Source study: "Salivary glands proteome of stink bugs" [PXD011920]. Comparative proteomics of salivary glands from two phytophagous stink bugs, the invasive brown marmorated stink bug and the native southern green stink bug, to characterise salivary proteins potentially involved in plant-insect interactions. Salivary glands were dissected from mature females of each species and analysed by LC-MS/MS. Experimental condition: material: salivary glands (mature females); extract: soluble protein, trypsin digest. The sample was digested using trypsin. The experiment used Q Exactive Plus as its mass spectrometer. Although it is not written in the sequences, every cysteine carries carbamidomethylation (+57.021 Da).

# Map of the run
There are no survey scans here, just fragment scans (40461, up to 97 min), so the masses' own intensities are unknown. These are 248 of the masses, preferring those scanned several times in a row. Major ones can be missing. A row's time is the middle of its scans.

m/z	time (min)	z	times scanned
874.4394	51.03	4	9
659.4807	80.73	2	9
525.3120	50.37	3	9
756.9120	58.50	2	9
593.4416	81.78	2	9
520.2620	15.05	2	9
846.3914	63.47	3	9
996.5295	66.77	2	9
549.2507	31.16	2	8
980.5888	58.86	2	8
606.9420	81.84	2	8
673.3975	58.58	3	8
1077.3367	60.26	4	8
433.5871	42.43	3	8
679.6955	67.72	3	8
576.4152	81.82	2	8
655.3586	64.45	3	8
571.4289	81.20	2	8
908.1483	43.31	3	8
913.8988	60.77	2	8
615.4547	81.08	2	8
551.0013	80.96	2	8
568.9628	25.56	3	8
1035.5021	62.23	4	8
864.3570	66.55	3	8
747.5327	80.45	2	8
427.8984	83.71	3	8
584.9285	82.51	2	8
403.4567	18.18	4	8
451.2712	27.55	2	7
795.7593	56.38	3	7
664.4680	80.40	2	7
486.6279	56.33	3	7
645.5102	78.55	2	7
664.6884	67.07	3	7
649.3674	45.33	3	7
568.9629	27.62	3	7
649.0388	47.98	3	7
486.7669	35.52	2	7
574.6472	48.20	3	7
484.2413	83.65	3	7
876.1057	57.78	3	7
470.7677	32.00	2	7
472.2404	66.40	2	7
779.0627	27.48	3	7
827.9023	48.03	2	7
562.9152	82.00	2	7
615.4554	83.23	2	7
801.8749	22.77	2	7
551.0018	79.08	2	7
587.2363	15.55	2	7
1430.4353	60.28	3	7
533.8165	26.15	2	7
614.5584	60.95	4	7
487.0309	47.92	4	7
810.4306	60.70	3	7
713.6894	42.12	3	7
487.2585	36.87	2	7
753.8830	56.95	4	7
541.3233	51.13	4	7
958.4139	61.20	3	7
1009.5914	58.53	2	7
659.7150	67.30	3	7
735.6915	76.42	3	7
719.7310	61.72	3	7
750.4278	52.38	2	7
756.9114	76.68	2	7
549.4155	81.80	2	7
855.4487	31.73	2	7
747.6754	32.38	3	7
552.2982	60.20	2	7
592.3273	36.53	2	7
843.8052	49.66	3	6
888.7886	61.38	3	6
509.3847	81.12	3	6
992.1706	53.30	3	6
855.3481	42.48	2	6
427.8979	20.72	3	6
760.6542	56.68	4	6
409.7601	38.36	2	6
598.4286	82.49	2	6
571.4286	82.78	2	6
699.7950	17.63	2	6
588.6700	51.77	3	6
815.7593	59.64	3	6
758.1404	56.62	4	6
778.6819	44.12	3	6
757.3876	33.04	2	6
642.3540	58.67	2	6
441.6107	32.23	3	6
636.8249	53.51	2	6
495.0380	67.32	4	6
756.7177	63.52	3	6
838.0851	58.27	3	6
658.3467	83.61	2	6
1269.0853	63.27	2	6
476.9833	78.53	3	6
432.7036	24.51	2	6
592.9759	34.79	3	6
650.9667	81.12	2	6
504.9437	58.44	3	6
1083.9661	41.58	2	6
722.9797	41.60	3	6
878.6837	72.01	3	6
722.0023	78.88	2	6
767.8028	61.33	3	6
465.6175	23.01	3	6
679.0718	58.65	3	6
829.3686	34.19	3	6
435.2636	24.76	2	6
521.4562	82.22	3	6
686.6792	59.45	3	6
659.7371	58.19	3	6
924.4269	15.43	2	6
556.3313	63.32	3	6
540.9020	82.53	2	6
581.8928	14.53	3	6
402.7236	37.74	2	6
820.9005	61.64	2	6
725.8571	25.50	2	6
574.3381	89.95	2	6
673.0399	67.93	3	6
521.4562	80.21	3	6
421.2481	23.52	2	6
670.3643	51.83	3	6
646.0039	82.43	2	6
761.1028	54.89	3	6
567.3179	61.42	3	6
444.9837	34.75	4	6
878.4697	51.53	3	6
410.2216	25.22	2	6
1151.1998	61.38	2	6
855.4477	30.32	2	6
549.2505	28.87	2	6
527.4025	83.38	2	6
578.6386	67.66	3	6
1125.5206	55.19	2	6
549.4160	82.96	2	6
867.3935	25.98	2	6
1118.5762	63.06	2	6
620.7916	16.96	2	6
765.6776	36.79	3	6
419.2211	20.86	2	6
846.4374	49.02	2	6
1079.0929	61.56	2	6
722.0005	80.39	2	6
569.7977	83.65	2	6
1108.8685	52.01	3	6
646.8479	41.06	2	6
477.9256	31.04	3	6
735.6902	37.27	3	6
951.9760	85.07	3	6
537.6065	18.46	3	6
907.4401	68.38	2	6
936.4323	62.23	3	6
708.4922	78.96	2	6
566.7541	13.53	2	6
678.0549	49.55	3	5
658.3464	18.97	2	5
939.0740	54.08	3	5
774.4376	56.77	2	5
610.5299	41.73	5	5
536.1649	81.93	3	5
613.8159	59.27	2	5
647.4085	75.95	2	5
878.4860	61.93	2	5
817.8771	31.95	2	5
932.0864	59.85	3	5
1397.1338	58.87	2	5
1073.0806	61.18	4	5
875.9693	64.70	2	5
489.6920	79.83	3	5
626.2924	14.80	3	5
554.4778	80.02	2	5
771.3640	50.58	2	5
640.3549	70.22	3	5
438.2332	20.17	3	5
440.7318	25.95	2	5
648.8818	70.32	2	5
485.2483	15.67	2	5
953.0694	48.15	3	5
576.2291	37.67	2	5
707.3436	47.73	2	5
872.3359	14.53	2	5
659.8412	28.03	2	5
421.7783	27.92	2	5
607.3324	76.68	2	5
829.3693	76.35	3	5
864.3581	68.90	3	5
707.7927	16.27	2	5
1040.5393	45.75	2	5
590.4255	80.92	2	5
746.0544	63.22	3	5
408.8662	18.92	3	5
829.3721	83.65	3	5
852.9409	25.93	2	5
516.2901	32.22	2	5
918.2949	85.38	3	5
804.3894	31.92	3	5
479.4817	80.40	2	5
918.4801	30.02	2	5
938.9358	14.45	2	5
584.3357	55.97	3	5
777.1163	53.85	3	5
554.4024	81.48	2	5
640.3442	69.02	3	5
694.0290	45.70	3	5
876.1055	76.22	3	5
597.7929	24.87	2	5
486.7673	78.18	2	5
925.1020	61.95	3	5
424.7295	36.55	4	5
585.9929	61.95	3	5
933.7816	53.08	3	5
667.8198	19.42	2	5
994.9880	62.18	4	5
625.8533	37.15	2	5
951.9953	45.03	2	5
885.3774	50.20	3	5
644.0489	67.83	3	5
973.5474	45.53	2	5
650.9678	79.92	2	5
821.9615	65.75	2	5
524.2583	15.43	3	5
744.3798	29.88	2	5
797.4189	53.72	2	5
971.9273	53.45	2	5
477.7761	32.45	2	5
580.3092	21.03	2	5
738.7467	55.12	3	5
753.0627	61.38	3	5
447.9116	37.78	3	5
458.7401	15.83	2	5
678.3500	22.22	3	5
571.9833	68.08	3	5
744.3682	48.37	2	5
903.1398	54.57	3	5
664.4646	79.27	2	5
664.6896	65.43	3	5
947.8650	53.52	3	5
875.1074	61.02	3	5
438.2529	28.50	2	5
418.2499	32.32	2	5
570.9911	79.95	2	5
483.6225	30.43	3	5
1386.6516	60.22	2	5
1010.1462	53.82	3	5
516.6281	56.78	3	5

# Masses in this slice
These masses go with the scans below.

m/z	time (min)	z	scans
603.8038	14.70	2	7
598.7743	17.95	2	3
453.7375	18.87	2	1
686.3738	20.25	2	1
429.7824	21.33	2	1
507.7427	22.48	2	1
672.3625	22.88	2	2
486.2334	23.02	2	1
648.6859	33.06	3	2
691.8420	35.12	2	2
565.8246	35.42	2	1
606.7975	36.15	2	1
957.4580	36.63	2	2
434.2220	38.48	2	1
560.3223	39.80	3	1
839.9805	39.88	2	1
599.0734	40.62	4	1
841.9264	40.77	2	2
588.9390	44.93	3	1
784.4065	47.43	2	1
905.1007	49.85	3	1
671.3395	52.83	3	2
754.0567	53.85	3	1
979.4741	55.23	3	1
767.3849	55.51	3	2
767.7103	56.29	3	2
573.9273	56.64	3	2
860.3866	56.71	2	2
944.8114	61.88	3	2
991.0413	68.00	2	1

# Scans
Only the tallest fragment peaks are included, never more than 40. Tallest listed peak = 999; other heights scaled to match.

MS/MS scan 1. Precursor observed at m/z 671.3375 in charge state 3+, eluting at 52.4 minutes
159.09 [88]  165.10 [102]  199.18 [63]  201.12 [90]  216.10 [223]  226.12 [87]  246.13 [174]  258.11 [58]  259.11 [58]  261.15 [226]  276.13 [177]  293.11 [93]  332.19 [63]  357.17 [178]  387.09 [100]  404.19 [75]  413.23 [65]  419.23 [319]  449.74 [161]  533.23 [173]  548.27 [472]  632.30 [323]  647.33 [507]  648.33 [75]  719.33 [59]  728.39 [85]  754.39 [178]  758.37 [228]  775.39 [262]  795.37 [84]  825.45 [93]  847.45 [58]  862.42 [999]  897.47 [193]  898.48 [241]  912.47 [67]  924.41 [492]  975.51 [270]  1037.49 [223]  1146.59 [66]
Best candidate: FQQEVYELLSQVESANK
Confidence: confident
Marked peaks:
159.09 [88][?]  165.10 [102][?]  199.18 [63][?]  201.12 [90][LS internal]  216.10 [223][SQ internal]  226.12 [87][?]  246.13 [174][?]  258.11 [58][QE internal]  259.11 [58][b2-NH3]  261.15 [226][y2]  276.13 [177][b2]  293.11 [93][YE internal]  332.19 [63][y3]  357.17 [178][QEV internal]  387.09 [100][?]  404.19 [75][b3]  413.23 [65][?]  419.23 [319][y4]  449.74 [161][?]  533.23 [173][b4]  548.27 [472][y5]  632.30 [323][b5]  647.33 [507][y6]  648.33 [75][?]  719.33 [59][?]  728.39 [85][?]  754.39 [178][?]  758.37 [228][y7-NH3]  775.39 [262][y7]  795.37 [84][b6]  825.45 [93][?]  847.45 [58][?]  862.42 [999][y8]  897.47 [193][?]  898.48 [241][?]  912.47 [67][?]  924.41 [492][b7]  975.51 [270][y9]  1037.49 [223][b8]  1146.59 [66][?]

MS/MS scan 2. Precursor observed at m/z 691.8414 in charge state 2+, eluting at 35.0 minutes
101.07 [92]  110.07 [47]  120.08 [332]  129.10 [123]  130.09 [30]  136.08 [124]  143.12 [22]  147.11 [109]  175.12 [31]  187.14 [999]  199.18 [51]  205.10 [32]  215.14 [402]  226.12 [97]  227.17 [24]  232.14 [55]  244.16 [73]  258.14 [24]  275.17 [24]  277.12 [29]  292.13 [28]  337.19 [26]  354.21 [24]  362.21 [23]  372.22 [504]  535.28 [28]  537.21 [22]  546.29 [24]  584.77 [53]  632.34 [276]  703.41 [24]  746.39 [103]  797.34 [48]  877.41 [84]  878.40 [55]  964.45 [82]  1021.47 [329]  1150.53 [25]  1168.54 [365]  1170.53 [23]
Best candidate: TLFGSMNPYPQK
Confidence: confident
Marked peaks:
101.07 [92][immonium Q]  110.07 [47][?]  120.08 [332][immonium F]  129.10 [123][y1-H2O]  130.09 [30][y1-NH3]  136.08 [124][immonium Y]  143.12 [22][?]  147.11 [109][y1]  175.12 [31][?]  187.14 [999][a2]  199.18 [51][?]  205.10 [32][FG internal]  215.14 [402][b2]  226.12 [97][PQ internal]  227.17 [24][?]  232.14 [55][?]  244.16 [73][?]  258.14 [24][y2-NH3]  275.17 [24][y2]  277.12 [29][?]  292.13 [28][FGS internal]  337.19 [26][?]  354.21 [24][y3-H2O]  362.21 [23][b3]  372.22 [504][y3]  535.28 [28][y4]  537.21 [22][?]  546.29 [24][?]  584.77 [53][y10++]  632.34 [276][y5]  703.41 [24][?]  746.39 [103][y6]  797.34 [48][?]  877.41 [84][y7]  878.40 [55][?]  964.45 [82][y8]  1021.47 [329][y9]  1150.53 [25][y10-H2O]  1168.54 [365][y10]  1170.53 [23][?]

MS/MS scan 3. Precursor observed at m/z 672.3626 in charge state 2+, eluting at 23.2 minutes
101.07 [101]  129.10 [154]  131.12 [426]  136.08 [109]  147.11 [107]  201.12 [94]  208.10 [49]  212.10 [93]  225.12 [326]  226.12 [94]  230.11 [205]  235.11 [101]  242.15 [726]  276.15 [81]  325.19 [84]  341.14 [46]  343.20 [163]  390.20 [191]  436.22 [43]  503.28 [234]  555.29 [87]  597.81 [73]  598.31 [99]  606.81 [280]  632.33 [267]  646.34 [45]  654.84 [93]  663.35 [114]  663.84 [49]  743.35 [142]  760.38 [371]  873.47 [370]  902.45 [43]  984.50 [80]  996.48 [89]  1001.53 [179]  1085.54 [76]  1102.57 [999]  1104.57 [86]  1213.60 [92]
Best candidate: IQTQLQELNEK
Confidence: confident
Marked peaks:
101.07 [101][immonium Q]  129.10 [154][y1-H2O]  131.12 [426][?]  136.08 [109][?]  147.11 [107][y1]  201.12 [94][?]  208.10 [49][?]  212.10 [93][QT-H2O internal]  225.12 [326][b2-NH3]  226.12 [94][?]  230.11 [205][QT internal]  235.11 [101][?]  242.15 [726][b2]  276.15 [81][y2]  325.19 [84][b3-H2O]  341.14 [46][?]  343.20 [163][b3]  390.20 [191][y3]  436.22 [43][?]  503.28 [234][y4]  555.29 [87][?]  597.81 [73][?]  598.31 [99][?]  606.81 [280][y10-H2O++]  632.33 [267][y5]  646.34 [45][?]  654.84 [93][?]  663.35 [114][precursor-H2O++]  663.84 [49][precursor-NH3++]  743.35 [142][y6-NH3]  760.38 [371][y6]  873.47 [370][y7]  902.45 [43][?]  984.50 [80][y8-NH3]  996.48 [89][?]  1001.53 [179][y8]  1085.54 [76][y9-NH3]  1102.57 [999][y9]  1104.57 [86][?]  1213.60 [92][y10-NH3]

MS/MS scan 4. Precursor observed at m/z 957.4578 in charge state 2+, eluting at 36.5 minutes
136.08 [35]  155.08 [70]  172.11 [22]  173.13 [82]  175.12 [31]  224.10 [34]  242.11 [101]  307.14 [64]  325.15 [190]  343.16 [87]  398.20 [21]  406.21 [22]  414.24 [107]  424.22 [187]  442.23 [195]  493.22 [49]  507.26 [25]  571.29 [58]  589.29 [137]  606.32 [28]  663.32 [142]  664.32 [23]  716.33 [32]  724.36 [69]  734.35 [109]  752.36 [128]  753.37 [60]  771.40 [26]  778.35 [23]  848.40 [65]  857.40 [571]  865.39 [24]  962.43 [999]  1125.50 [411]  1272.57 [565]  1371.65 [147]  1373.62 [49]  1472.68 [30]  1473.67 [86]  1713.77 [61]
Best candidate: SIPGSTVFYPSDAVSCAR
Confidence: confident
Marked peaks:
136.08 [35][immonium Y]  155.08 [70][PG internal]  172.11 [22][?]  173.13 [82][a2]  175.12 [31][y1]  224.10 [34][PGS-H2O internal]  242.11 [101][PGS internal]  307.14 [64][?]  325.15 [190][?]  343.16 [87][PGST internal]  398.20 [21][?]  406.21 [22][?]  414.24 [107][a5]  424.22 [187][b5-H2O]  442.23 [195][b5]  493.22 [49][y4]  507.26 [25][VFYP internal]  571.29 [58][?]  589.29 [137][PGSTVF internal]  606.32 [28][?]  663.32 [142][y6]  664.32 [23][?]  716.33 [32][?]  724.36 [69][?]  734.35 [109][?]  752.36 [128][?]  753.37 [60][?]  771.40 [26][b8-H2O]  778.35 [23][y7]  848.40 [65][y16-H2O++]  857.40 [571][y16++]  865.39 [24][y8]  962.43 [999][y9]  1125.50 [411][y10]  1272.57 [565][y11]  1371.65 [147][y12]  1373.62 [49][?]  1472.68 [30][y13]  1473.67 [86][?]  1713.77 [61][y16]

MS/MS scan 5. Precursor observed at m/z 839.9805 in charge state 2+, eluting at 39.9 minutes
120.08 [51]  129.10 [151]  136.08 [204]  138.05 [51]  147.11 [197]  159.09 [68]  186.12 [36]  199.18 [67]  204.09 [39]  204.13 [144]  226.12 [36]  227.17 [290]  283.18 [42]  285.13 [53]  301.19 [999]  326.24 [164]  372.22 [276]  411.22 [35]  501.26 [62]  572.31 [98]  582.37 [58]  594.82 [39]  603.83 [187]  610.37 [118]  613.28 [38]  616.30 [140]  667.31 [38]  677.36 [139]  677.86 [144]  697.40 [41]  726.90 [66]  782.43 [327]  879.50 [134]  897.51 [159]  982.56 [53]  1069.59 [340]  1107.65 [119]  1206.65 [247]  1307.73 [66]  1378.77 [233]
Best candidate: LLVFHSSLPIAEAPGK
Confidence: confident
Marked peaks:
120.08 [51][immonium F]  129.10 [151][y1-H2O]  136.08 [204][?]  138.05 [51][?]  147.11 [197][y1]  159.09 [68][?]  186.12 [36][y2-H2O]  199.18 [67][a2]  204.09 [39][?]  204.13 [144][y2]  226.12 [36][APG internal]  227.17 [290][b2]  283.18 [42][y3-H2O]  285.13 [53][FH internal]  301.19 [999][y3]  326.24 [164][b3]  372.22 [276][y4]  411.22 [35][PIAE internal]  501.26 [62][y5]  572.31 [98][y6]  582.37 [58][a5]  594.82 [39][y12-H2O++]  603.83 [187][y12++]  610.37 [118][b5]  613.28 [38][?]  616.30 [140][?]  667.31 [38][?]  677.36 [139][y13++]  677.86 [144][y13++ M+1]  697.40 [41][b6]  726.90 [66][y14++]  782.43 [327][y8]  879.50 [134][b8-H2O]  897.51 [159][b8]  982.56 [53][y10]  1069.59 [340][y11]  1107.65 [119][b10]  1206.65 [247][y12]  1307.73 [66][b12]  1378.77 [233][b13]

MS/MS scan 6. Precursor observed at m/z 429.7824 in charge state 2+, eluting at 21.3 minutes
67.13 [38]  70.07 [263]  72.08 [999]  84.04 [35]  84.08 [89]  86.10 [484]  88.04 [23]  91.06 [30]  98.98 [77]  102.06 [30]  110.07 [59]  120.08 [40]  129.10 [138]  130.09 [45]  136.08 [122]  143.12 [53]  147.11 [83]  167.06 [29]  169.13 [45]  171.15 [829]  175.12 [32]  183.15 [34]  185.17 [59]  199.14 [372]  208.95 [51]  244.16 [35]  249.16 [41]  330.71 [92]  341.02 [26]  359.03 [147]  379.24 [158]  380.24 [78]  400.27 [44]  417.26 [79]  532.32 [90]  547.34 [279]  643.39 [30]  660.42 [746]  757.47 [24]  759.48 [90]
Best candidate: VVLFRPK
Confidence: confident
Marked peaks:
67.13 [38][?]  70.07 [263][immonium P]  72.08 [999][immonium V]  84.04 [35][?]  84.08 [89][immonium K-NH3]  86.10 [484][immonium L/I]  88.04 [23][?]  91.06 [30][?]  98.98 [77][?]  102.06 [30][?]  110.07 [59][?]  120.08 [40][immonium F]  129.10 [138][y1-H2O]  130.09 [45][y1-NH3]  136.08 [122][?]  143.12 [53][?]  147.11 [83][y1]  167.06 [29][?]  169.13 [45][?]  171.15 [829][a2]  175.12 [32][?]  183.15 [34][?]  185.17 [59][?]  199.14 [372][b2]  208.95 [51][?]  244.16 [35][y2]  249.16 [41][?]  330.71 [92][y5++]  341.02 [26][?]  359.03 [147][?]  379.24 [158][?]  380.24 [78][y6++]  400.27 [44][y3]  417.26 [79][LFR internal]  532.32 [90][?]  547.34 [279][y4]  643.39 [30][y5-NH3]  660.42 [746][y5]  757.47 [24][?]  759.48 [90][y6]

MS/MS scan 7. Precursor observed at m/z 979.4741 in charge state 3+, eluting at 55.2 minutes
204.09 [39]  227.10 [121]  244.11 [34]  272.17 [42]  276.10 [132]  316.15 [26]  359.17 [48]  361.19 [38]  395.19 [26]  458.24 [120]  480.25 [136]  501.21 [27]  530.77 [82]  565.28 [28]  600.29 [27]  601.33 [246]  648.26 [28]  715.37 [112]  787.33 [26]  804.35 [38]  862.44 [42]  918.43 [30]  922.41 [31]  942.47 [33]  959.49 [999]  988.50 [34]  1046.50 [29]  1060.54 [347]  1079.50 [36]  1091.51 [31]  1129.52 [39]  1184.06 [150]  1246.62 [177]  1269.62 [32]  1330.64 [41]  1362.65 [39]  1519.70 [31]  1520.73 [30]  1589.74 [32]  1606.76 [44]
Best candidate: SGMITANELQTALSN(deam)GTWTPFNPETVR
Confidence: probable
Marked peaks:
204.09 [39][?]  227.10 [121][PE internal]  244.11 [34][?]  272.17 [42][?]  276.10 [132][b3]  316.15 [26][LSN(deam) internal]  359.17 [48][PFN internal]  361.19 [38][?]  395.19 [26][?]  458.24 [120][?]  480.25 [136][y8++]  501.21 [27][?]  530.77 [82][y9++]  565.28 [28][?]  600.29 [27][?]  601.33 [246][y5]  648.26 [28][?]  715.37 [112][y6]  787.33 [26][b8-NH3]  804.35 [38][b8]  862.44 [42][y7]  918.43 [30][?]  922.41 [31][?]  942.47 [33][y8-NH3]  959.49 [999][y8]  988.50 [34][?]  1046.50 [29][?]  1060.54 [347][y9]  1079.50 [36][?]  1091.51 [31][?]  1129.52 [39][b11-NH3]  1184.06 [150][?]  1246.62 [177][y10]  1269.62 [32][?]  1330.64 [41][?]  1362.65 [39][?]  1519.70 [31][y13]  1520.73 [30][?]  1589.74 [32][b16]  1606.76 [44][y14]

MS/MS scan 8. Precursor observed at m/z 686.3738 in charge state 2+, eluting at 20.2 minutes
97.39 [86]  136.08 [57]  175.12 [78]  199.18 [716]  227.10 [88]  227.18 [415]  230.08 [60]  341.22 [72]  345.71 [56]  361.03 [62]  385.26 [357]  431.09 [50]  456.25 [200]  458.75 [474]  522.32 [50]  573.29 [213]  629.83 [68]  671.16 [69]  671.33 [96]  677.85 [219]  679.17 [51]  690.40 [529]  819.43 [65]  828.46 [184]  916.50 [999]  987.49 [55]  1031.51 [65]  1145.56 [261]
Best candidate: LINDPEPAHPLR
Confidence: confident
Marked peaks:
97.39 [86][?]  136.08 [57][?]  175.12 [78][y1]  199.18 [716][a2]  227.10 [88][PE internal]  227.18 [415][b2]  230.08 [60][ND internal]  341.22 [72][b3]  345.71 [56][y6++]  361.03 [62][?]  385.26 [357][y3]  431.09 [50][?]  456.25 [200][b4]  458.75 [474][y8++]  522.32 [50][y4]  573.29 [213][y10++]  629.83 [68][y11++]  671.16 [69][?]  671.33 [96][?]  677.85 [219][precursor-NH3++]  679.17 [51][?]  690.40 [529][y6]  819.43 [65][?]  828.46 [184][?]  916.50 [999][y8]  987.49 [55][b9]  1031.51 [65][?]  1145.56 [261][y10]

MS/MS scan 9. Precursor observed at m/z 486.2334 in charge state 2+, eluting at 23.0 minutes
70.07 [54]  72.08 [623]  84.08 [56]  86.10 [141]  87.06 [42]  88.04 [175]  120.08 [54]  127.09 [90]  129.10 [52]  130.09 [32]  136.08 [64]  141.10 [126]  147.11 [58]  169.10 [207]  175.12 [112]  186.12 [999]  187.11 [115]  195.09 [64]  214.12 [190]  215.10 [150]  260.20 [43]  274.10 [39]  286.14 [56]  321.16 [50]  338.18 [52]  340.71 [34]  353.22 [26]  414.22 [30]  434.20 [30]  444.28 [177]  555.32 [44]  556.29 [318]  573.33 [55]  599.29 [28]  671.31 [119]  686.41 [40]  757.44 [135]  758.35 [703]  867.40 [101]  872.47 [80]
Best candidate: NVSDAFYR
Confidence: confident
Marked peaks:
70.07 [54][?]  72.08 [623][immonium V]  84.08 [56][?]  86.10 [141][?]  87.06 [42][a1]  88.04 [175][immonium D]  120.08 [54][immonium F]  127.09 [90][?]  129.10 [52][?]  130.09 [32][?]  136.08 [64][immonium Y]  141.10 [126][?]  147.11 [58][?]  169.10 [207][VS-H2O internal]  175.12 [112][y1]  186.12 [999][a2]  187.11 [115][VS internal]  195.09 [64][?]  214.12 [190][b2]  215.10 [150][?]  260.20 [43][?]  274.10 [39][SDA internal]  286.14 [56][?]  321.16 [50][y2-NH3]  338.18 [52][y2]  340.71 [34][?]  353.22 [26][?]  414.22 [30][?]  434.20 [30][?]  444.28 [177][?]  555.32 [44][?]  556.29 [318][y4]  573.33 [55][?]  599.29 [28][?]  671.31 [119][y5]  686.41 [40][?]  757.44 [135][?]  758.35 [703][y6]  867.40 [101][?]  872.47 [80][?]

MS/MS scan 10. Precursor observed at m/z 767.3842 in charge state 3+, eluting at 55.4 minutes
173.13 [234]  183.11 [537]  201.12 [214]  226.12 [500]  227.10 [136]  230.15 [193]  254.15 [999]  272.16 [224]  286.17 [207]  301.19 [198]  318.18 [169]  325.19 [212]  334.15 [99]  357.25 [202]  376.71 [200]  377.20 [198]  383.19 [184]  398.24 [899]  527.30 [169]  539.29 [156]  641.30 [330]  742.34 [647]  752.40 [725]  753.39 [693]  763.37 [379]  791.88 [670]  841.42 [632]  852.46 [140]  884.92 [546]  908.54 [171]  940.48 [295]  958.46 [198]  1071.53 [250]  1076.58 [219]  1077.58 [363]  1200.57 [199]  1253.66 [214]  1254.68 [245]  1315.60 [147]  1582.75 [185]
Best candidate: VTALFWGPLDEMVVTGHENGK
Confidence: confident
Marked peaks:
173.13 [234][a2]  183.11 [537][b2-H2O]  201.12 [214][b2]  226.12 [500][?]  227.10 [136][?]  230.15 [193][?]  254.15 [999][b3-H2O]  272.16 [224][b3]  286.17 [207][TAL internal]  301.19 [198][?]  318.18 [169][y3]  325.19 [212][?]  334.15 [99][FW internal]  357.25 [202][?]  376.71 [200][?]  377.20 [198][?]  383.19 [184][GPLD internal]  398.24 [899][?]  527.30 [169][?]  539.29 [156][?]  641.30 [330][y6]  742.34 [647][y7]  752.40 [725][?]  753.39 [693][?]  763.37 [379][y14++]  791.88 [670][y15++]  841.42 [632][y8]  852.46 [140][?]  884.92 [546][y16++]  908.54 [171][?]  940.48 [295][y9]  958.46 [198][y17++]  1071.53 [250][y10]  1076.58 [219][?]  1077.58 [363][?]  1200.57 [199][y11]  1253.66 [214][?]  1254.68 [245][?]  1315.60 [147][y12]  1582.75 [185][y15]

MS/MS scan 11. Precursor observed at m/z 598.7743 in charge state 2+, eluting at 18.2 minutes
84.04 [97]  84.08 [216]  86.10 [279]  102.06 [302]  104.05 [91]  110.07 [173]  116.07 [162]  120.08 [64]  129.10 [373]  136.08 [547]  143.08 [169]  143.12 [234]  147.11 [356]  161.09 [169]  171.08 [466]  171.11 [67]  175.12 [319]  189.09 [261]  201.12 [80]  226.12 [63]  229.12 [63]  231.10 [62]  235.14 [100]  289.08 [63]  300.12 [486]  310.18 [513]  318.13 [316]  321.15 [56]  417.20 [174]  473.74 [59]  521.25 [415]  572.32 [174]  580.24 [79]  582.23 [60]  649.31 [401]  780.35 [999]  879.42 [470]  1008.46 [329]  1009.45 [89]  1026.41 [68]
Best candidate: STEVMQSMQR
Confidence: confident
Marked peaks:
84.04 [97][immonium E-H2O]  84.08 [216][?]  86.10 [279][?]  102.06 [302][immonium E]  104.05 [91][immonium M]  110.07 [173][?]  116.07 [162][?]  120.08 [64][?]  129.10 [373][?]  136.08 [547][?]  143.08 [169][?]  143.12 [234][?]  147.11 [356][?]  161.09 [169][a2]  171.08 [466][b2-H2O]  171.11 [67][?]  175.12 [319][y1]  189.09 [261][b2]  201.12 [80][EV-CO internal]  226.12 [63][?]  229.12 [63][EV internal]  231.10 [62][TE internal]  235.14 [100][?]  289.08 [63][?]  300.12 [486][b3-H2O]  310.18 [513][?]  318.13 [316][b3]  321.15 [56][?]  417.20 [174][b4]  473.74 [59][?]  521.25 [415][y4]  572.32 [174][?]  580.24 [79][?]  582.23 [60][?]  649.31 [401][y5]  780.35 [999][y6]  879.42 [470][y7]  1008.46 [329][y8]  1009.45 [89][?]  1026.41 [68][?]

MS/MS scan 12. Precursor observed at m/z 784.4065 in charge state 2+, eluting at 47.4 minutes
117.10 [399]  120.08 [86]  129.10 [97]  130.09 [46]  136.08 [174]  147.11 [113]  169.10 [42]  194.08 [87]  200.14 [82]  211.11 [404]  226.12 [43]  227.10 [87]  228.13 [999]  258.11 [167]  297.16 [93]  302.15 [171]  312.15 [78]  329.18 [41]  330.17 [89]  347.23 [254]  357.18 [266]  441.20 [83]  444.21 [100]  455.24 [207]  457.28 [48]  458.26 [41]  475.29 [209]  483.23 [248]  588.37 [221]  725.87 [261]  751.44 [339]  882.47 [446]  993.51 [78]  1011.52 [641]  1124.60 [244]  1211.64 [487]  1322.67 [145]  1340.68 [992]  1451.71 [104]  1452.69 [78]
Best candidate: VQESLEM(ox)YLQALK
Confidence: confident
Marked peaks:
117.10 [399][?]  120.08 [86][?]  129.10 [97][y1-H2O]  130.09 [46][y1-NH3]  136.08 [174][immonium Y]  147.11 [113][y1]  169.10 [42][?]  194.08 [87][?]  200.14 [82][a2]  211.11 [404][b2-NH3]  226.12 [43][?]  227.10 [87][?]  228.13 [999][b2]  258.11 [167][QE internal]  297.16 [93][?]  302.15 [171][?]  312.15 [78][ESL-H2O internal]  329.18 [41][a3]  330.17 [89][ESL internal]  347.23 [254][?]  357.18 [266][b3]  441.20 [83][?]  444.21 [100][b4]  455.24 [207][?]  457.28 [48][?]  458.26 [41][?]  475.29 [209][?]  483.23 [248][?]  588.37 [221][?]  725.87 [261][y12-H2O++]  751.44 [339][?]  882.47 [446][y7]  993.51 [78][y8-H2O]  1011.52 [641][y8]  1124.60 [244][y9]  1211.64 [487][y10]  1322.67 [145][y11-H2O]  1340.68 [992][y11]  1451.71 [104][y12-NH3]  1452.69 [78][?]

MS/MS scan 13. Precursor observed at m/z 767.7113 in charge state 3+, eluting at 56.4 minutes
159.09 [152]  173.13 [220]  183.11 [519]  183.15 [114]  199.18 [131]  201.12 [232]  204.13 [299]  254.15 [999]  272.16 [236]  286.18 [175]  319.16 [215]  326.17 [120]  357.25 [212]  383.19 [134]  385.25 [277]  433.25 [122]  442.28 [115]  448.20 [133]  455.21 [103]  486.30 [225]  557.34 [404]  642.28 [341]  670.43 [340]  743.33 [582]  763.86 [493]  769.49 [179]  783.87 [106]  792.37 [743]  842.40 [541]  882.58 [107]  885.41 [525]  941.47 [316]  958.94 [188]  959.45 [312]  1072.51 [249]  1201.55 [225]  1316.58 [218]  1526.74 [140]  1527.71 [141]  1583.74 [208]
Relative to scan 10, this peptide measures about 0.98 Da heavier. Shared peaks include scan 10's b2 and b3. Moved by the same mass: that scan's y3 to 319.16, y6 to 642.28, y7 to 743.33, y8 to 842.40, y9 to 941.47.
Best candidate: VTALFWGPLDEMVVTGHEN(deam)GK
Confidence: confident
Marked peaks:
159.09 [152][immonium W]  173.13 [220][a2]  183.11 [519][b2-H2O]  183.15 [114][?]  199.18 [131][?]  201.12 [232][b2]  204.13 [299][y2]  254.15 [999][b3-H2O]  272.16 [236][b3]  286.18 [175][TAL internal]  319.16 [215][y3]  326.17 [120][PLD internal]  357.25 [212][a4]  383.19 [134][GPLD internal]  385.25 [277][b4]  433.25 [122][?]  442.28 [115][?]  448.20 [133][y4]  455.21 [103][PLDE internal]  486.30 [225][?]  557.34 [404][?]  642.28 [341][y6]  670.43 [340][?]  743.33 [582][y7]  763.86 [493][y14++]  769.49 [179][?]  783.87 [106][y15-NH3++]  792.37 [743][y15++]  842.40 [541][y8]  882.58 [107][?]  885.41 [525][y16++]  941.47 [316][y9]  958.94 [188][y17++]  959.45 [312][y17++ M+1]  1072.51 [249][y10]  1201.55 [225][y11]  1316.58 [218][y12]  1526.74 [140][?]  1527.71 [141][?]  1583.74 [208][y15]

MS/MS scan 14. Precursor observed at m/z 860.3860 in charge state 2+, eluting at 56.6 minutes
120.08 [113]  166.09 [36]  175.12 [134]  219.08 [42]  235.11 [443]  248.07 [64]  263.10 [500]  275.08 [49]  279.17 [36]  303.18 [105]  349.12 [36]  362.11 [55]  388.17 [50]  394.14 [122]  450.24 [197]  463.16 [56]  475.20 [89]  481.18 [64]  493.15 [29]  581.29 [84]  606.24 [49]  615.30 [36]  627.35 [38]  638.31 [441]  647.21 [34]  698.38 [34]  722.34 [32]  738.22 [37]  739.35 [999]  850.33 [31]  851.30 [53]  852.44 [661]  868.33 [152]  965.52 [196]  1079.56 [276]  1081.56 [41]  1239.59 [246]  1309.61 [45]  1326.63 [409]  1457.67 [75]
Best candidate: DFMSCNLITGMFQR
Confidence: confident
Marked peaks:
120.08 [113][immonium F]  166.09 [36][?]  175.12 [134][y1]  219.08 [42][MS internal]  235.11 [443][a2]  248.07 [64][SC internal]  263.10 [500][b2]  275.08 [49][CN internal]  279.17 [36][?]  303.18 [105][y2]  349.12 [36][?]  362.11 [55][SCN internal]  388.17 [50][CNL internal]  394.14 [122][b3]  450.24 [197][y3]  463.16 [56][b4-H2O]  475.20 [89][SCNL internal]  481.18 [64][b4]  493.15 [29][MSCN internal]  581.29 [84][y4]  606.24 [49][?]  615.30 [36][?]  627.35 [38][?]  638.31 [441][y5]  647.21 [34][?]  698.38 [34][?]  722.34 [32][y6-NH3]  738.22 [37][b6-NH3]  739.35 [999][y6]  850.33 [31][b7-H2O]  851.30 [53][b7-NH3]  852.44 [661][y7]  868.33 [152][b7]  965.52 [196][y8]  1079.56 [276][y9]  1081.56 [41][?]  1239.59 [246][y10]  1309.61 [45][y11-NH3]  1326.63 [409][y11]  1457.67 [75][y12]

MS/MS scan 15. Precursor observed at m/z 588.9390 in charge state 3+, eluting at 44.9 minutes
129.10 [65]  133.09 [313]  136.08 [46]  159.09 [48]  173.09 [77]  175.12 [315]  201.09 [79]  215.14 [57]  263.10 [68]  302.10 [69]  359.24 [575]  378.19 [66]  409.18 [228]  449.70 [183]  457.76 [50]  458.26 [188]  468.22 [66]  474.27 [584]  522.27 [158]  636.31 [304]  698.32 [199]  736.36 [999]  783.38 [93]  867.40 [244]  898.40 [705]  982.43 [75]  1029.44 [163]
Best candidate: AEAHINFDMFDDAIR
Confidence: confident
Marked peaks:
129.10 [65][?]  133.09 [313][?]  136.08 [46][?]  159.09 [48][?]  173.09 [77][a2]  175.12 [315][y1]  201.09 [79][b2]  215.14 [57][?]  263.10 [68][FD internal]  302.10 [69][DDA internal]  359.24 [575][y3]  378.19 [66][?]  409.18 [228][b4]  449.70 [183][b8++]  457.76 [50][?]  458.26 [188][?]  468.22 [66][?]  474.27 [584][y4]  522.27 [158][b5]  636.31 [304][b6]  698.32 [199][?]  736.36 [999][y6]  783.38 [93][b7]  867.40 [244][y7]  898.40 [705][b8]  982.43 [75][y8]  1029.44 [163][b9]

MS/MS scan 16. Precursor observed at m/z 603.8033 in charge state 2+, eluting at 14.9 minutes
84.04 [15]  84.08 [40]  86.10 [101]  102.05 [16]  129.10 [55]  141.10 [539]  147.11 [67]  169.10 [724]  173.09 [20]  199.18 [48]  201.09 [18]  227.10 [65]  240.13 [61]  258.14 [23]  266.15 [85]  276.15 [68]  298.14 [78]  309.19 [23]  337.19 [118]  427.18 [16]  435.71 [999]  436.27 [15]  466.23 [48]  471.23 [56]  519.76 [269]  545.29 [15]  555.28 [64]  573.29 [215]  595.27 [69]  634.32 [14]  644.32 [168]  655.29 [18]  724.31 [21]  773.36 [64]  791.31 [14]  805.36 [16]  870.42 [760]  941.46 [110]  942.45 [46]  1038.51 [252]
Best candidate: none found

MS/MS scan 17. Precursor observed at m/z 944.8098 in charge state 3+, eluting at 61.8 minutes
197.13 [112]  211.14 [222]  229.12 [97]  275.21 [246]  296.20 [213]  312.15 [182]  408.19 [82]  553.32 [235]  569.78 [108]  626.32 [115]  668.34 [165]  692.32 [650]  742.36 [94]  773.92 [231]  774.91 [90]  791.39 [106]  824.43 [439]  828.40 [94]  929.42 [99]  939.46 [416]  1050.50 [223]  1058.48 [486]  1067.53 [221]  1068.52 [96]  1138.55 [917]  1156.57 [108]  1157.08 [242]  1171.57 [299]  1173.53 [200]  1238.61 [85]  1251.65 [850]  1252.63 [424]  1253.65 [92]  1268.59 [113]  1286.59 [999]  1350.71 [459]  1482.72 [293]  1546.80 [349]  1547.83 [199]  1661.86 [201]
Best candidate: IPFYGSYTEIDPVVIAQDGVDMFKK
Confidence: confident
Marked peaks:
197.13 [112][PV internal]  211.14 [222][b2]  229.12 [97][ID internal]  275.21 [246][y2]  296.20 [213][PVV internal]  312.15 [182][DPV internal]  408.19 [82][PFY internal]  553.32 [235][y4]  569.78 [108][y10++]  626.32 [115][y11++]  668.34 [165][y5]  692.32 [650][?]  742.36 [94][?]  773.92 [231][y14++]  774.91 [90][?]  791.39 [106][?]  824.43 [439][y7]  828.40 [94][b7]  929.42 [99][?]  939.46 [416][y8]  1050.50 [223][y9-NH3]  1058.48 [486][b9]  1067.53 [221][y9]  1068.52 [96][?]  1138.55 [917][y10]  1156.57 [108][y21++]  1157.08 [242][y21++ M+1]  1171.57 [299][b10]  1173.53 [200][?]  1238.61 [85][?]  1251.65 [850][y11]  1252.63 [424][?]  1253.65 [92][?]  1268.59 [113][b11-H2O]  1286.59 [999][b11]  1350.71 [459][y12]  1482.72 [293][b13]  1546.80 [349][?]  1547.83 [199][?]  1661.86 [201][y15]

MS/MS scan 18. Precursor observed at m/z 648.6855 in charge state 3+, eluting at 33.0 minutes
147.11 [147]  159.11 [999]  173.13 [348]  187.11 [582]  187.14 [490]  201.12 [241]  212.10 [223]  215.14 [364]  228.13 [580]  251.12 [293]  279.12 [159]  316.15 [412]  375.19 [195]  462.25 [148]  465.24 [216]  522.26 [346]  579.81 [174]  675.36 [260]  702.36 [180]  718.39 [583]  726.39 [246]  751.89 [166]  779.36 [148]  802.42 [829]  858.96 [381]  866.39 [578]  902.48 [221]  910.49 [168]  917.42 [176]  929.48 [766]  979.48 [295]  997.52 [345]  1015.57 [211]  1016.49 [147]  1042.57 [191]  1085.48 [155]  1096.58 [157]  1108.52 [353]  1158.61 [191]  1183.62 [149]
Best candidate: no reliable match

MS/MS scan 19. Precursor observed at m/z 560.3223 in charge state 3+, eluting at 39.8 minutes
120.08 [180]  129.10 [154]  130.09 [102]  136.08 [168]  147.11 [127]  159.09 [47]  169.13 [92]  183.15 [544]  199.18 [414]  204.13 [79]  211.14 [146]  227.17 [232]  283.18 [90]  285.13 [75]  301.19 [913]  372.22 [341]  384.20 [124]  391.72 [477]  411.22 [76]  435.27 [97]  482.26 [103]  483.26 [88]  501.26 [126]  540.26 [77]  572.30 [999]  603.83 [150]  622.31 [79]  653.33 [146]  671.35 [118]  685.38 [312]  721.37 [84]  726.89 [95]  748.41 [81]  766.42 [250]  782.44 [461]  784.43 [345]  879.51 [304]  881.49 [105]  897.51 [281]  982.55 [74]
The same neutral mass as scan 5, in a different charge state and at about the same time. Shared peaks include that scan's y3, y4, y5, y6, y8, y10, y12++ and y14++.
Best candidate: LLVFHSSLPIAEAPGK
Confidence: confident
Marked peaks:
120.08 [180][immonium F]  129.10 [154][y1-H2O]  130.09 [102][y1-NH3]  136.08 [168][?]  147.11 [127][y1]  159.09 [47][?]  169.13 [92][?]  183.15 [544][LP-CO internal]  199.18 [414][a2]  204.13 [79][y2]  211.14 [146][LP internal]  227.17 [232][b2]  283.18 [90][y3-H2O]  285.13 [75][FH internal]  301.19 [913][y3]  372.22 [341][y4]  384.20 [124][VFH internal]  391.72 [477][y8++]  411.22 [76][PIAE internal]  435.27 [97][?]  482.26 [103][PIAEA internal]  483.26 [88][y5-H2O]  501.26 [126][y5]  540.26 [77][?]  572.30 [999][y6]  603.83 [150][y12++]  622.31 [79][?]  653.33 [146][?]  671.35 [118][?]  685.38 [312][y7]  721.37 [84][?]  726.89 [95][y14++]  748.41 [81][?]  766.42 [250][b7-H2O]  782.44 [461][y8]  784.43 [345][b7]  879.51 [304][b8-H2O]  881.49 [105][?]  897.51 [281][b8]  982.55 [74][y10]

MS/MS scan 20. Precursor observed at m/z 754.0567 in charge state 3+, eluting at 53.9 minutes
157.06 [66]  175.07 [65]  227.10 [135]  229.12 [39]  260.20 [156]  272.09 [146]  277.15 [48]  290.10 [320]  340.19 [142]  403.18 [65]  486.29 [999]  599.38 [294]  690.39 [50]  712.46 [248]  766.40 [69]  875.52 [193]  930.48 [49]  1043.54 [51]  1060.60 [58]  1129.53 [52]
Best candidate: SSDLVDLHDFAGQYIIPELK
Confidence: confident
Marked peaks:
157.06 [66][b2-H2O]  175.07 [65][b2]  227.10 [135][PE internal]  229.12 [39][DL internal]  260.20 [156][y2]  272.09 [146][b3-H2O]  277.15 [48][YI internal]  290.10 [320][b3]  340.19 [142][IPE internal]  403.18 [65][b4]  486.29 [999][y4]  599.38 [294][y5]  690.39 [50][?]  712.46 [248][y6]  766.40 [69][?]  875.52 [193][y7]  930.48 [49][?]  1043.54 [51][y18++]  1060.60 [58][y9]  1129.53 [52][?]

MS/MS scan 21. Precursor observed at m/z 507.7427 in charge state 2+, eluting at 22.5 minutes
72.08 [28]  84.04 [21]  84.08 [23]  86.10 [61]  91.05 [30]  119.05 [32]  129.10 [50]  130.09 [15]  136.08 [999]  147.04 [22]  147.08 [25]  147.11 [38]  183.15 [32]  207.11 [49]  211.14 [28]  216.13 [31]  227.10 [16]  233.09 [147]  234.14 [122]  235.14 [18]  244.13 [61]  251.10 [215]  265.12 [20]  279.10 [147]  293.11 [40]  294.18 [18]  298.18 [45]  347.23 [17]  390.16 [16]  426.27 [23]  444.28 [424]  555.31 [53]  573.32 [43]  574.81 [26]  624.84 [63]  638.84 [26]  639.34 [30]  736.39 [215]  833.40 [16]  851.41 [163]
Best candidate: YDYEPLSK
Confidence: confident
Marked peaks:
72.08 [28][?]  84.04 [21][immonium E-H2O]  84.08 [23][immonium K-NH3]  86.10 [61][immonium L/I]  91.05 [30][?]  119.05 [32][?]  129.10 [50][y1-H2O]  130.09 [15][y1-NH3]  136.08 [999][immonium Y]  147.04 [22][?]  147.08 [25][?]  147.11 [38][y1]  183.15 [32][PL-CO internal]  207.11 [49][?]  211.14 [28][PL internal]  216.13 [31][y2-H2O]  227.10 [16][EP internal]  233.09 [147][?]  234.14 [122][y2]  235.14 [18][?]  244.13 [61][?]  251.10 [215][a2]  265.12 [20][YE-CO internal]  279.10 [147][b2]  293.11 [40][YE internal]  294.18 [18][?]  298.18 [45][PLS internal]  347.23 [17][y3]  390.16 [16][YEP internal]  426.27 [23][y4-H2O]  444.28 [424][y4]  555.31 [53][y5-H2O]  573.32 [43][y5]  574.81 [26][?]  624.84 [63][?]  638.84 [26][?]  639.34 [30][?]  736.39 [215][y6]  833.40 [16][y7-H2O]  851.41 [163][y7]

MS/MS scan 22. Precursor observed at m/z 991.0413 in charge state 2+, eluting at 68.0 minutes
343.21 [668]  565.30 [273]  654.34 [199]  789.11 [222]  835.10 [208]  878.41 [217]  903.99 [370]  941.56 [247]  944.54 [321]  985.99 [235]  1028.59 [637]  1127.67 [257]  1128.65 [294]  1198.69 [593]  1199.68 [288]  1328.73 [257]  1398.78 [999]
Best candidate: GLDPSIAEAVSSLLWVAPR
Confidence: probable
Marked peaks:
343.21 [668][y3]  565.30 [273][b6-H2O]  654.34 [199][b7]  789.11 [222][?]  835.10 [208][?]  878.41 [217][?]  903.99 [370][?]  941.56 [247][y8]  944.54 [321][?]  985.99 [235][?]  1028.59 [637][y9]  1127.67 [257][y10]  1128.65 [294][?]  1198.69 [593][y11]  1199.68 [288][?]  1328.73 [257][?]  1398.78 [999][y13]

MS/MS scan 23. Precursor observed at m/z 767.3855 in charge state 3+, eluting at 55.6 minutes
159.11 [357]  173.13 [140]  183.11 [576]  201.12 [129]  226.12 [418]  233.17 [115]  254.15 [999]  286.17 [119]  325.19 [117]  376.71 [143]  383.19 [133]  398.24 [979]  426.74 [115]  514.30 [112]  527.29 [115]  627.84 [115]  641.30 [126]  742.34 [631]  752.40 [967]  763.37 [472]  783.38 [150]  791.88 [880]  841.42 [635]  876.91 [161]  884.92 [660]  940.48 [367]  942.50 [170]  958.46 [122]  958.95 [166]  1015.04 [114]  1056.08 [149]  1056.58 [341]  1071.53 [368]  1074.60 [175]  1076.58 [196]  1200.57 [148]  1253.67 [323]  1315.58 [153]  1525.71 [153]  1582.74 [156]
The same precursor as scan 10 and at about the same time. Recurring here: scan 10's y10, y11, y12, y14++, y15, y15++, y16++ and y17++.
Best candidate: VTALFWGPLDEMVVTGHENGK
Confidence: confident
Marked peaks:
159.11 [357][?]  173.13 [140][a2]  183.11 [576][b2-H2O]  201.12 [129][b2]  226.12 [418][?]  233.17 [115][?]  254.15 [999][b3-H2O]  286.17 [119][TAL internal]  325.19 [117][?]  376.71 [143][?]  383.19 [133][GPLD internal]  398.24 [979][?]  426.74 [115][?]  514.30 [112][b5-H2O]  527.29 [115][?]  627.84 [115][?]  641.30 [126][y6]  742.34 [631][y7]  752.40 [967][?]  763.37 [472][y14++]  783.38 [150][y15-NH3++]  791.88 [880][y15++]  841.42 [635][y8]  876.91 [161][?]  884.92 [660][y16++]  940.48 [367][y9]  942.50 [170][?]  958.46 [122][y17++]  958.95 [166][y17++ M+1]  1015.04 [114][?]  1056.08 [149][?]  1056.58 [341][?]  1071.53 [368][y10]  1074.60 [175][?]  1076.58 [196][?]  1200.57 [148][y11]  1253.67 [323][?]  1315.58 [153][y12]  1525.71 [153][y14]  1582.74 [156][y15]

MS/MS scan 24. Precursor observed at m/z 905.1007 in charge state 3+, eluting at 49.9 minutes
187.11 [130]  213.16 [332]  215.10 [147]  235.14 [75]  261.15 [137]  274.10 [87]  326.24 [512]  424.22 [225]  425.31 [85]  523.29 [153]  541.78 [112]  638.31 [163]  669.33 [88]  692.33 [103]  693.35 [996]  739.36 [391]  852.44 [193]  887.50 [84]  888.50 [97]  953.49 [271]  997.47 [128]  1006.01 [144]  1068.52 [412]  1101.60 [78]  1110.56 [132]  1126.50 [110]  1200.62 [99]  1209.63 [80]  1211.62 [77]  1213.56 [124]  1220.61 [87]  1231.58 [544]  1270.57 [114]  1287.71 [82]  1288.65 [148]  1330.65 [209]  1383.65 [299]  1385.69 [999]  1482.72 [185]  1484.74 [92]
Best candidate: GDTPYGGVHLTDGIVYDTLTDVYNK
Confidence: confident
Marked peaks:
187.11 [130][DV-CO internal]  213.16 [332][?]  215.10 [147][DV internal]  235.14 [75][?]  261.15 [137][y2]  274.10 [87][b3]  326.24 [512][?]  424.22 [225][y3]  425.31 [85][?]  523.29 [153][y4]  541.78 [112][?]  638.31 [163][y5]  669.33 [88][?]  692.33 [103][b14++]  693.35 [996][?]  739.36 [391][y6]  852.44 [193][y7]  887.50 [84][?]  888.50 [97][?]  953.49 [271][y8]  997.47 [128][b10]  1006.01 [144][?]  1068.52 [412][y9]  1101.60 [78][?]  1110.56 [132][?]  1126.50 [110][?]  1200.62 [99][?]  1209.63 [80][?]  1211.62 [77][?]  1213.56 [124][?]  1220.61 [87][y22++]  1231.58 [544][y10]  1270.57 [114][b13]  1287.71 [82][?]  1288.65 [148][?]  1330.65 [209][y11]  1383.65 [299][b14]  1385.69 [999][?]  1482.72 [185][b15]  1484.74 [92][?]
Another precursor seems to contribute: IVIVPPFPESVAEGDLK (2+), giving b2 213.16, b3 326.24, b4 425.31, y12 1288.65, y13 1385.69

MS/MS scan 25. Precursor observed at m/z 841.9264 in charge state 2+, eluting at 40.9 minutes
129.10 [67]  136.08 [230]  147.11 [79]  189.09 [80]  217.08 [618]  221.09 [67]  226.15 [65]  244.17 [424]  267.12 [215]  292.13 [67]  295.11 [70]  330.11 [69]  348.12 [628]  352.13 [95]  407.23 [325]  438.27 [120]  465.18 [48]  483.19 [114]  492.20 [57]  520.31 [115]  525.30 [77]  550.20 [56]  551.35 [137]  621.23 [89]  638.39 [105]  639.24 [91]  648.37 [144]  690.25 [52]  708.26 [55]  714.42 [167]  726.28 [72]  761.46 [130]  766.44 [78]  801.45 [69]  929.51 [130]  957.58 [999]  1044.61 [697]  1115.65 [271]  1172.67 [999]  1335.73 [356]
Best candidate: TDMYGASPVLQIYPK
Confidence: confident
Marked peaks:
129.10 [67][y1-H2O]  136.08 [230][immonium Y]  147.11 [79][y1]  189.09 [80][a2]  217.08 [618][b2]  221.09 [67][YG internal]  226.15 [65][y2-H2O]  244.17 [424][y2]  267.12 [215][MY-CO internal]  292.13 [67][YGA internal]  295.11 [70][MY internal]  330.11 [69][b3-H2O]  348.12 [628][b3]  352.13 [95][MYG internal]  407.23 [325][y3]  438.27 [120][PVLQ internal]  465.18 [48][?]  483.19 [114][?]  492.20 [57][?]  520.31 [115][y4]  525.30 [77][?]  550.20 [56][b5-H2O]  551.35 [137][PVLQI internal]  621.23 [89][b6-H2O]  638.39 [105][?]  639.24 [91][b6]  648.37 [144][y5]  690.25 [52][?]  708.26 [55][b7-H2O]  714.42 [167][PVLQIY internal]  726.28 [72][b7]  761.46 [130][y6]  766.44 [78][?]  801.45 [69][?]  929.51 [130][?]  957.58 [999][y8]  1044.61 [697][y9]  1115.65 [271][y10]  1172.67 [999][y11]  1335.73 [356][y12]

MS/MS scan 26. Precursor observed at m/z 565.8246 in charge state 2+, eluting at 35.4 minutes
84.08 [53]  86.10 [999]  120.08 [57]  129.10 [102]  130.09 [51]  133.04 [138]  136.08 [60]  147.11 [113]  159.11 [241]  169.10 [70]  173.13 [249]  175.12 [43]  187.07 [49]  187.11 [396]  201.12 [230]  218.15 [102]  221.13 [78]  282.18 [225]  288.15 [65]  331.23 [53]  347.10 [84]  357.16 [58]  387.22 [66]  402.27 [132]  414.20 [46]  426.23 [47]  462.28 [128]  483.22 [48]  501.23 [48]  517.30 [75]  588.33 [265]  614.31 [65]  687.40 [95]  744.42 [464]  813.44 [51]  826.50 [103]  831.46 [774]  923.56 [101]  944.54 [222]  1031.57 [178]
Best candidate: VSLSGVADAIAK
Confidence: confident
Marked peaks:
84.08 [53][immonium K-NH3]  86.10 [999][immonium L/I]  120.08 [57][?]  129.10 [102][y1-H2O]  130.09 [51][y1-NH3]  133.04 [138][?]  136.08 [60][?]  147.11 [113][y1]  159.11 [241][a2]  169.10 [70][b2-H2O]  173.13 [249][?]  175.12 [43][?]  187.07 [49][AD internal]  187.11 [396][b2]  201.12 [230][y2-NH3]  218.15 [102][y2]  221.13 [78][?]  282.18 [225][b3-H2O]  288.15 [65][SLS internal]  331.23 [53][y3]  347.10 [84][?]  357.16 [58][?]  387.22 [66][b4]  402.27 [132][y4]  414.20 [46][?]  426.23 [47][b5-H2O]  462.28 [128][?]  483.22 [48][?]  501.23 [48][?]  517.30 [75][y5]  588.33 [265][y6]  614.31 [65][?]  687.40 [95][y7]  744.42 [464][y8]  813.44 [51][y9-H2O]  826.50 [103][?]  831.46 [774][y9]  923.56 [101][?]  944.54 [222][y10]  1031.57 [178][y11]

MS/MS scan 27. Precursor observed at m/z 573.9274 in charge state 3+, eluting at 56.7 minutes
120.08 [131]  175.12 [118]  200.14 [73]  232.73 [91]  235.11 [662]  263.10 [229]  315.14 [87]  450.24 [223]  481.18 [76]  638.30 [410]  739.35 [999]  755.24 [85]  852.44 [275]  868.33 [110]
The same neutral mass as scan 14, in a different charge state and at about the same time. The peaks in common include scan 14's b2, b4, b7, y1, y3, y5, y6 and y7.
Best candidate: DFMSCNLITGMFQR
Confidence: confident
Marked peaks:
120.08 [131][immonium F]  175.12 [118][y1]  200.14 [73][?]  232.73 [91][?]  235.11 [662][a2]  263.10 [229][b2]  315.14 [87][?]  450.24 [223][y3]  481.18 [76][b4]  638.30 [410][y5]  739.35 [999][y6]  755.24 [85][b6]  852.44 [275][y7]  868.33 [110][b7]

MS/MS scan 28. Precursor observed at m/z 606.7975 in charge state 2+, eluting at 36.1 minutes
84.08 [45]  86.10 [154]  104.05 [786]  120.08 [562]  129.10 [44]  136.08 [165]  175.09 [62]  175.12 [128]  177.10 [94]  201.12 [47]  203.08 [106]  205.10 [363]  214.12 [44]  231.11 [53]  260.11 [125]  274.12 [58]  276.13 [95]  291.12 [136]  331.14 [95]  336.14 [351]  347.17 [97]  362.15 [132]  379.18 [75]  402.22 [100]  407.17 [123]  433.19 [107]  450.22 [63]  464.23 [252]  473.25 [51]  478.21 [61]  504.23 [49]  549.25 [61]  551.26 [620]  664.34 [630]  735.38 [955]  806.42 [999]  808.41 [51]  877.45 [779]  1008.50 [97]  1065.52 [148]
Best candidate: FGMAAALSGTMR
Confidence: confident
Marked peaks:
84.08 [45][?]  86.10 [154][immonium L/I]  104.05 [786][immonium M]  120.08 [562][immonium F]  129.10 [44][?]  136.08 [165][?]  175.09 [62][MA-CO internal]  175.12 [128][y1]  177.10 [94][a2]  201.12 [47][LS internal]  203.08 [106][MA internal]  205.10 [363][b2]  214.12 [44][AAA internal]  231.11 [53][?]  260.11 [125][GMA internal]  274.12 [58][MAA internal]  276.13 [95][?]  291.12 [136][?]  331.14 [95][GMAA internal]  336.14 [351][b3]  347.17 [97][?]  362.15 [132][?]  379.18 [75][a4]  402.22 [100][?]  407.17 [123][b4]  433.19 [107][?]  450.22 [63][a5]  464.23 [252][y4]  473.25 [51][?]  478.21 [61][b5]  504.23 [49][?]  549.25 [61][b6]  551.26 [620][y5]  664.34 [630][y6]  735.38 [955][y7]  806.42 [999][y8]  808.41 [51][?]  877.45 [779][y9]  1008.50 [97][y10]  1065.52 [148][y11]

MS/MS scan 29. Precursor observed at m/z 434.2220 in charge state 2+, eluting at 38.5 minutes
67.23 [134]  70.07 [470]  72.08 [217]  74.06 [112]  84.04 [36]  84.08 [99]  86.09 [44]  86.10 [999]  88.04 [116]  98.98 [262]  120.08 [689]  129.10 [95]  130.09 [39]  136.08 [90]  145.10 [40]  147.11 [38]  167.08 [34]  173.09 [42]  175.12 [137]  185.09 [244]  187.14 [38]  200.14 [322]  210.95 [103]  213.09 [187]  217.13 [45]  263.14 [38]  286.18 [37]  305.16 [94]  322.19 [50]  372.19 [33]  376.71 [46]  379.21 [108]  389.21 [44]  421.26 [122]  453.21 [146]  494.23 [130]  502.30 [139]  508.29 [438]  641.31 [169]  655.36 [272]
Best candidate: DPFSVFR
Confidence: confident
Marked peaks:
67.23 [134][?]  70.07 [470][immonium P]  72.08 [217][immonium V]  74.06 [112][?]  84.04 [36][?]  84.08 [99][?]  86.09 [44][?]  86.10 [999][?]  88.04 [116][a1]  98.98 [262][?]  120.08 [689][immonium F]  129.10 [95][?]  130.09 [39][?]  136.08 [90][?]  145.10 [40][?]  147.11 [38][?]  167.08 [34][?]  173.09 [42][?]  175.12 [137][y1]  185.09 [244][a2]  187.14 [38][?]  200.14 [322][?]  210.95 [103][?]  213.09 [187][b2]  217.13 [45][?]  263.14 [38][?]  286.18 [37][?]  305.16 [94][y2-NH3]  322.19 [50][y2]  372.19 [33][?]  376.71 [46][y6++]  379.21 [108][?]  389.21 [44][?]  421.26 [122][y3]  453.21 [146][?]  494.23 [130][?]  502.30 [139][?]  508.29 [438][y4]  641.31 [169][?]  655.36 [272][y5]

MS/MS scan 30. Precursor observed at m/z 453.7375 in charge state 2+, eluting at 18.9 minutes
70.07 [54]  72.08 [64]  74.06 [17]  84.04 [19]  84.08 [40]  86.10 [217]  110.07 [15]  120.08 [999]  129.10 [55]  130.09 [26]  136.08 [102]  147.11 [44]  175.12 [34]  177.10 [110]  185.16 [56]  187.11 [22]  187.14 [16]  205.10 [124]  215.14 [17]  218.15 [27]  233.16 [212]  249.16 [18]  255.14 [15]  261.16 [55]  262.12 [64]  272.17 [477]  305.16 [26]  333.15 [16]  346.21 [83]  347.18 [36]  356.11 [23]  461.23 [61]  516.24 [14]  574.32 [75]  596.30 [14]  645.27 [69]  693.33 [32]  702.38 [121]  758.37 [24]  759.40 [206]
Best candidate: FGGALDGAAK
Confidence: confident
Marked peaks:
70.07 [54][?]  72.08 [64][?]  74.06 [17][?]  84.04 [19][?]  84.08 [40][immonium K-NH3]  86.10 [217][immonium L/I]  110.07 [15][?]  120.08 [999][immonium F]  129.10 [55][y1-H2O]  130.09 [26][y1-NH3]  136.08 [102][?]  147.11 [44][y1]  175.12 [34][?]  177.10 [110][a2]  185.16 [56][?]  187.11 [22][?]  187.14 [16][?]  205.10 [124][b2]  215.14 [17][?]  218.15 [27][y2]  233.16 [212][?]  249.16 [18][?]  255.14 [15][?]  261.16 [55][?]  262.12 [64][b3]  272.17 [477][?]  305.16 [26][?]  333.15 [16][b4]  346.21 [83][y4]  347.18 [36][?]  356.11 [23][?]  461.23 [61][y5]  516.24 [14][?]  574.32 [75][y6]  596.30 [14][?]  645.27 [69][?]  693.33 [32][?]  702.38 [121][y8]  758.37 [24][?]  759.40 [206][y9]

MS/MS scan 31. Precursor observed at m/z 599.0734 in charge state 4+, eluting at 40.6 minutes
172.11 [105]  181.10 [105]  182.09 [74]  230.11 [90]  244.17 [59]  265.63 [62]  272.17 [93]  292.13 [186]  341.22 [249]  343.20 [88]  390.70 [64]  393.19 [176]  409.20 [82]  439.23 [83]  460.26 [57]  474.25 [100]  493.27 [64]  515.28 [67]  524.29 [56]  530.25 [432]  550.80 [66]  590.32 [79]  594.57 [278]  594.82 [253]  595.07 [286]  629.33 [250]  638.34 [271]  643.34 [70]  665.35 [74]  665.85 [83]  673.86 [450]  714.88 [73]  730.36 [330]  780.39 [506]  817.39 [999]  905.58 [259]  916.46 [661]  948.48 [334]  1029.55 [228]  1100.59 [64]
Best candidate: QAIVDRNPAVASAALVSSLHMSR
Confidence: probable
Marked peaks:
172.11 [105][a2]  181.10 [105][?]  182.09 [74][b2-H2O]  230.11 [90][ASA internal]  244.17 [59][?]  265.63 [62][y4++]  272.17 [93][?]  292.13 [186][?]  341.22 [249][?]  343.20 [88][SAAL internal]  390.70 [64][b7-NH3++]  393.19 [176][y3]  409.20 [82][y7++]  439.23 [83][b8-NH3++]  460.26 [57][?]  474.25 [100][b9-H2O++]  493.27 [64][?]  515.28 [67][y9++]  524.29 [56][b10-NH3++]  530.25 [432][y4]  550.80 [66][y10++]  590.32 [79][?]  594.57 [278][precursor-H2O++++]  594.82 [253][precursor-NH3++++]  595.07 [286][precursor-NH3++++ M+1]  629.33 [250][?]  638.34 [271][b13-H2O++]  643.34 [70][y5]  665.35 [74][y13++]  665.85 [83][y13++ M+1]  673.86 [450][b14-H2O++]  714.88 [73][y14++]  730.36 [330][y6]  780.39 [506][b7-NH3]  817.39 [999][y7]  905.58 [259][?]  916.46 [661][y8]  948.48 [334][b9-NH3]  1029.55 [228][y9]  1100.59 [64][y10]

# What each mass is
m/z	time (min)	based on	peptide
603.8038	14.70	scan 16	unassigned
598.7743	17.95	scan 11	STEVMQSMQR
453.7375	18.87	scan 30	FGGALDGAAK
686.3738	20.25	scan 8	LINDPEPAHPLR
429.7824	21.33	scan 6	VVLFRPK
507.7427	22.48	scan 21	YDYEPLSK
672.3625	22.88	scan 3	IQTQLQELNEK
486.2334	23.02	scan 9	NVSDAFYR
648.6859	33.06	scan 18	unassigned
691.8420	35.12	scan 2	TLFGSMNPYPQK
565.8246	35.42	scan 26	VSLSGVADAIAK
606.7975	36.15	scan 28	FGMAAALSGTMR
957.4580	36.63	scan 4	SIPGSTVFYPSDAVSCAR
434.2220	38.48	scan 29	DPFSVFR
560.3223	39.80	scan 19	LLVFHSSLPIAEAPGK
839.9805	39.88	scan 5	LLVFHSSLPIAEAPGK
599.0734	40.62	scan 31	QAIVDRNPAVASAALVSSLHMSR
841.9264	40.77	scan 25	TDMYGASPVLQIYPK
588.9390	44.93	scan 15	AEAHINFDMFDDAIR
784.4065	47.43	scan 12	VQESLEM(ox)YLQALK
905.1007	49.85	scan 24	GDTPYGGVHLTDGIVYDTLTDVYNK
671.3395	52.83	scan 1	FQQEVYELLSQVESANK
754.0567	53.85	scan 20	SSDLVDLHDFAGQYIIPELK
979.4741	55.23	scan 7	SGMITANELQTALSN(deam)GTWTPFNPETVR
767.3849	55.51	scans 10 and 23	VTALFWGPLDEMVVTGHENGK
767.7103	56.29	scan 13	VTALFWGPLDEMVVTGHEN(deam)GK
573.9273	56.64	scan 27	DFMSCNLITGMFQR
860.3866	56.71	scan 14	DFMSCNLITGMFQR
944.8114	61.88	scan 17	IPFYGSYTEIDPVVIAQDGVDMFKK
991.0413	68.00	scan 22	GLDPSIAEAVSSLLWVAPR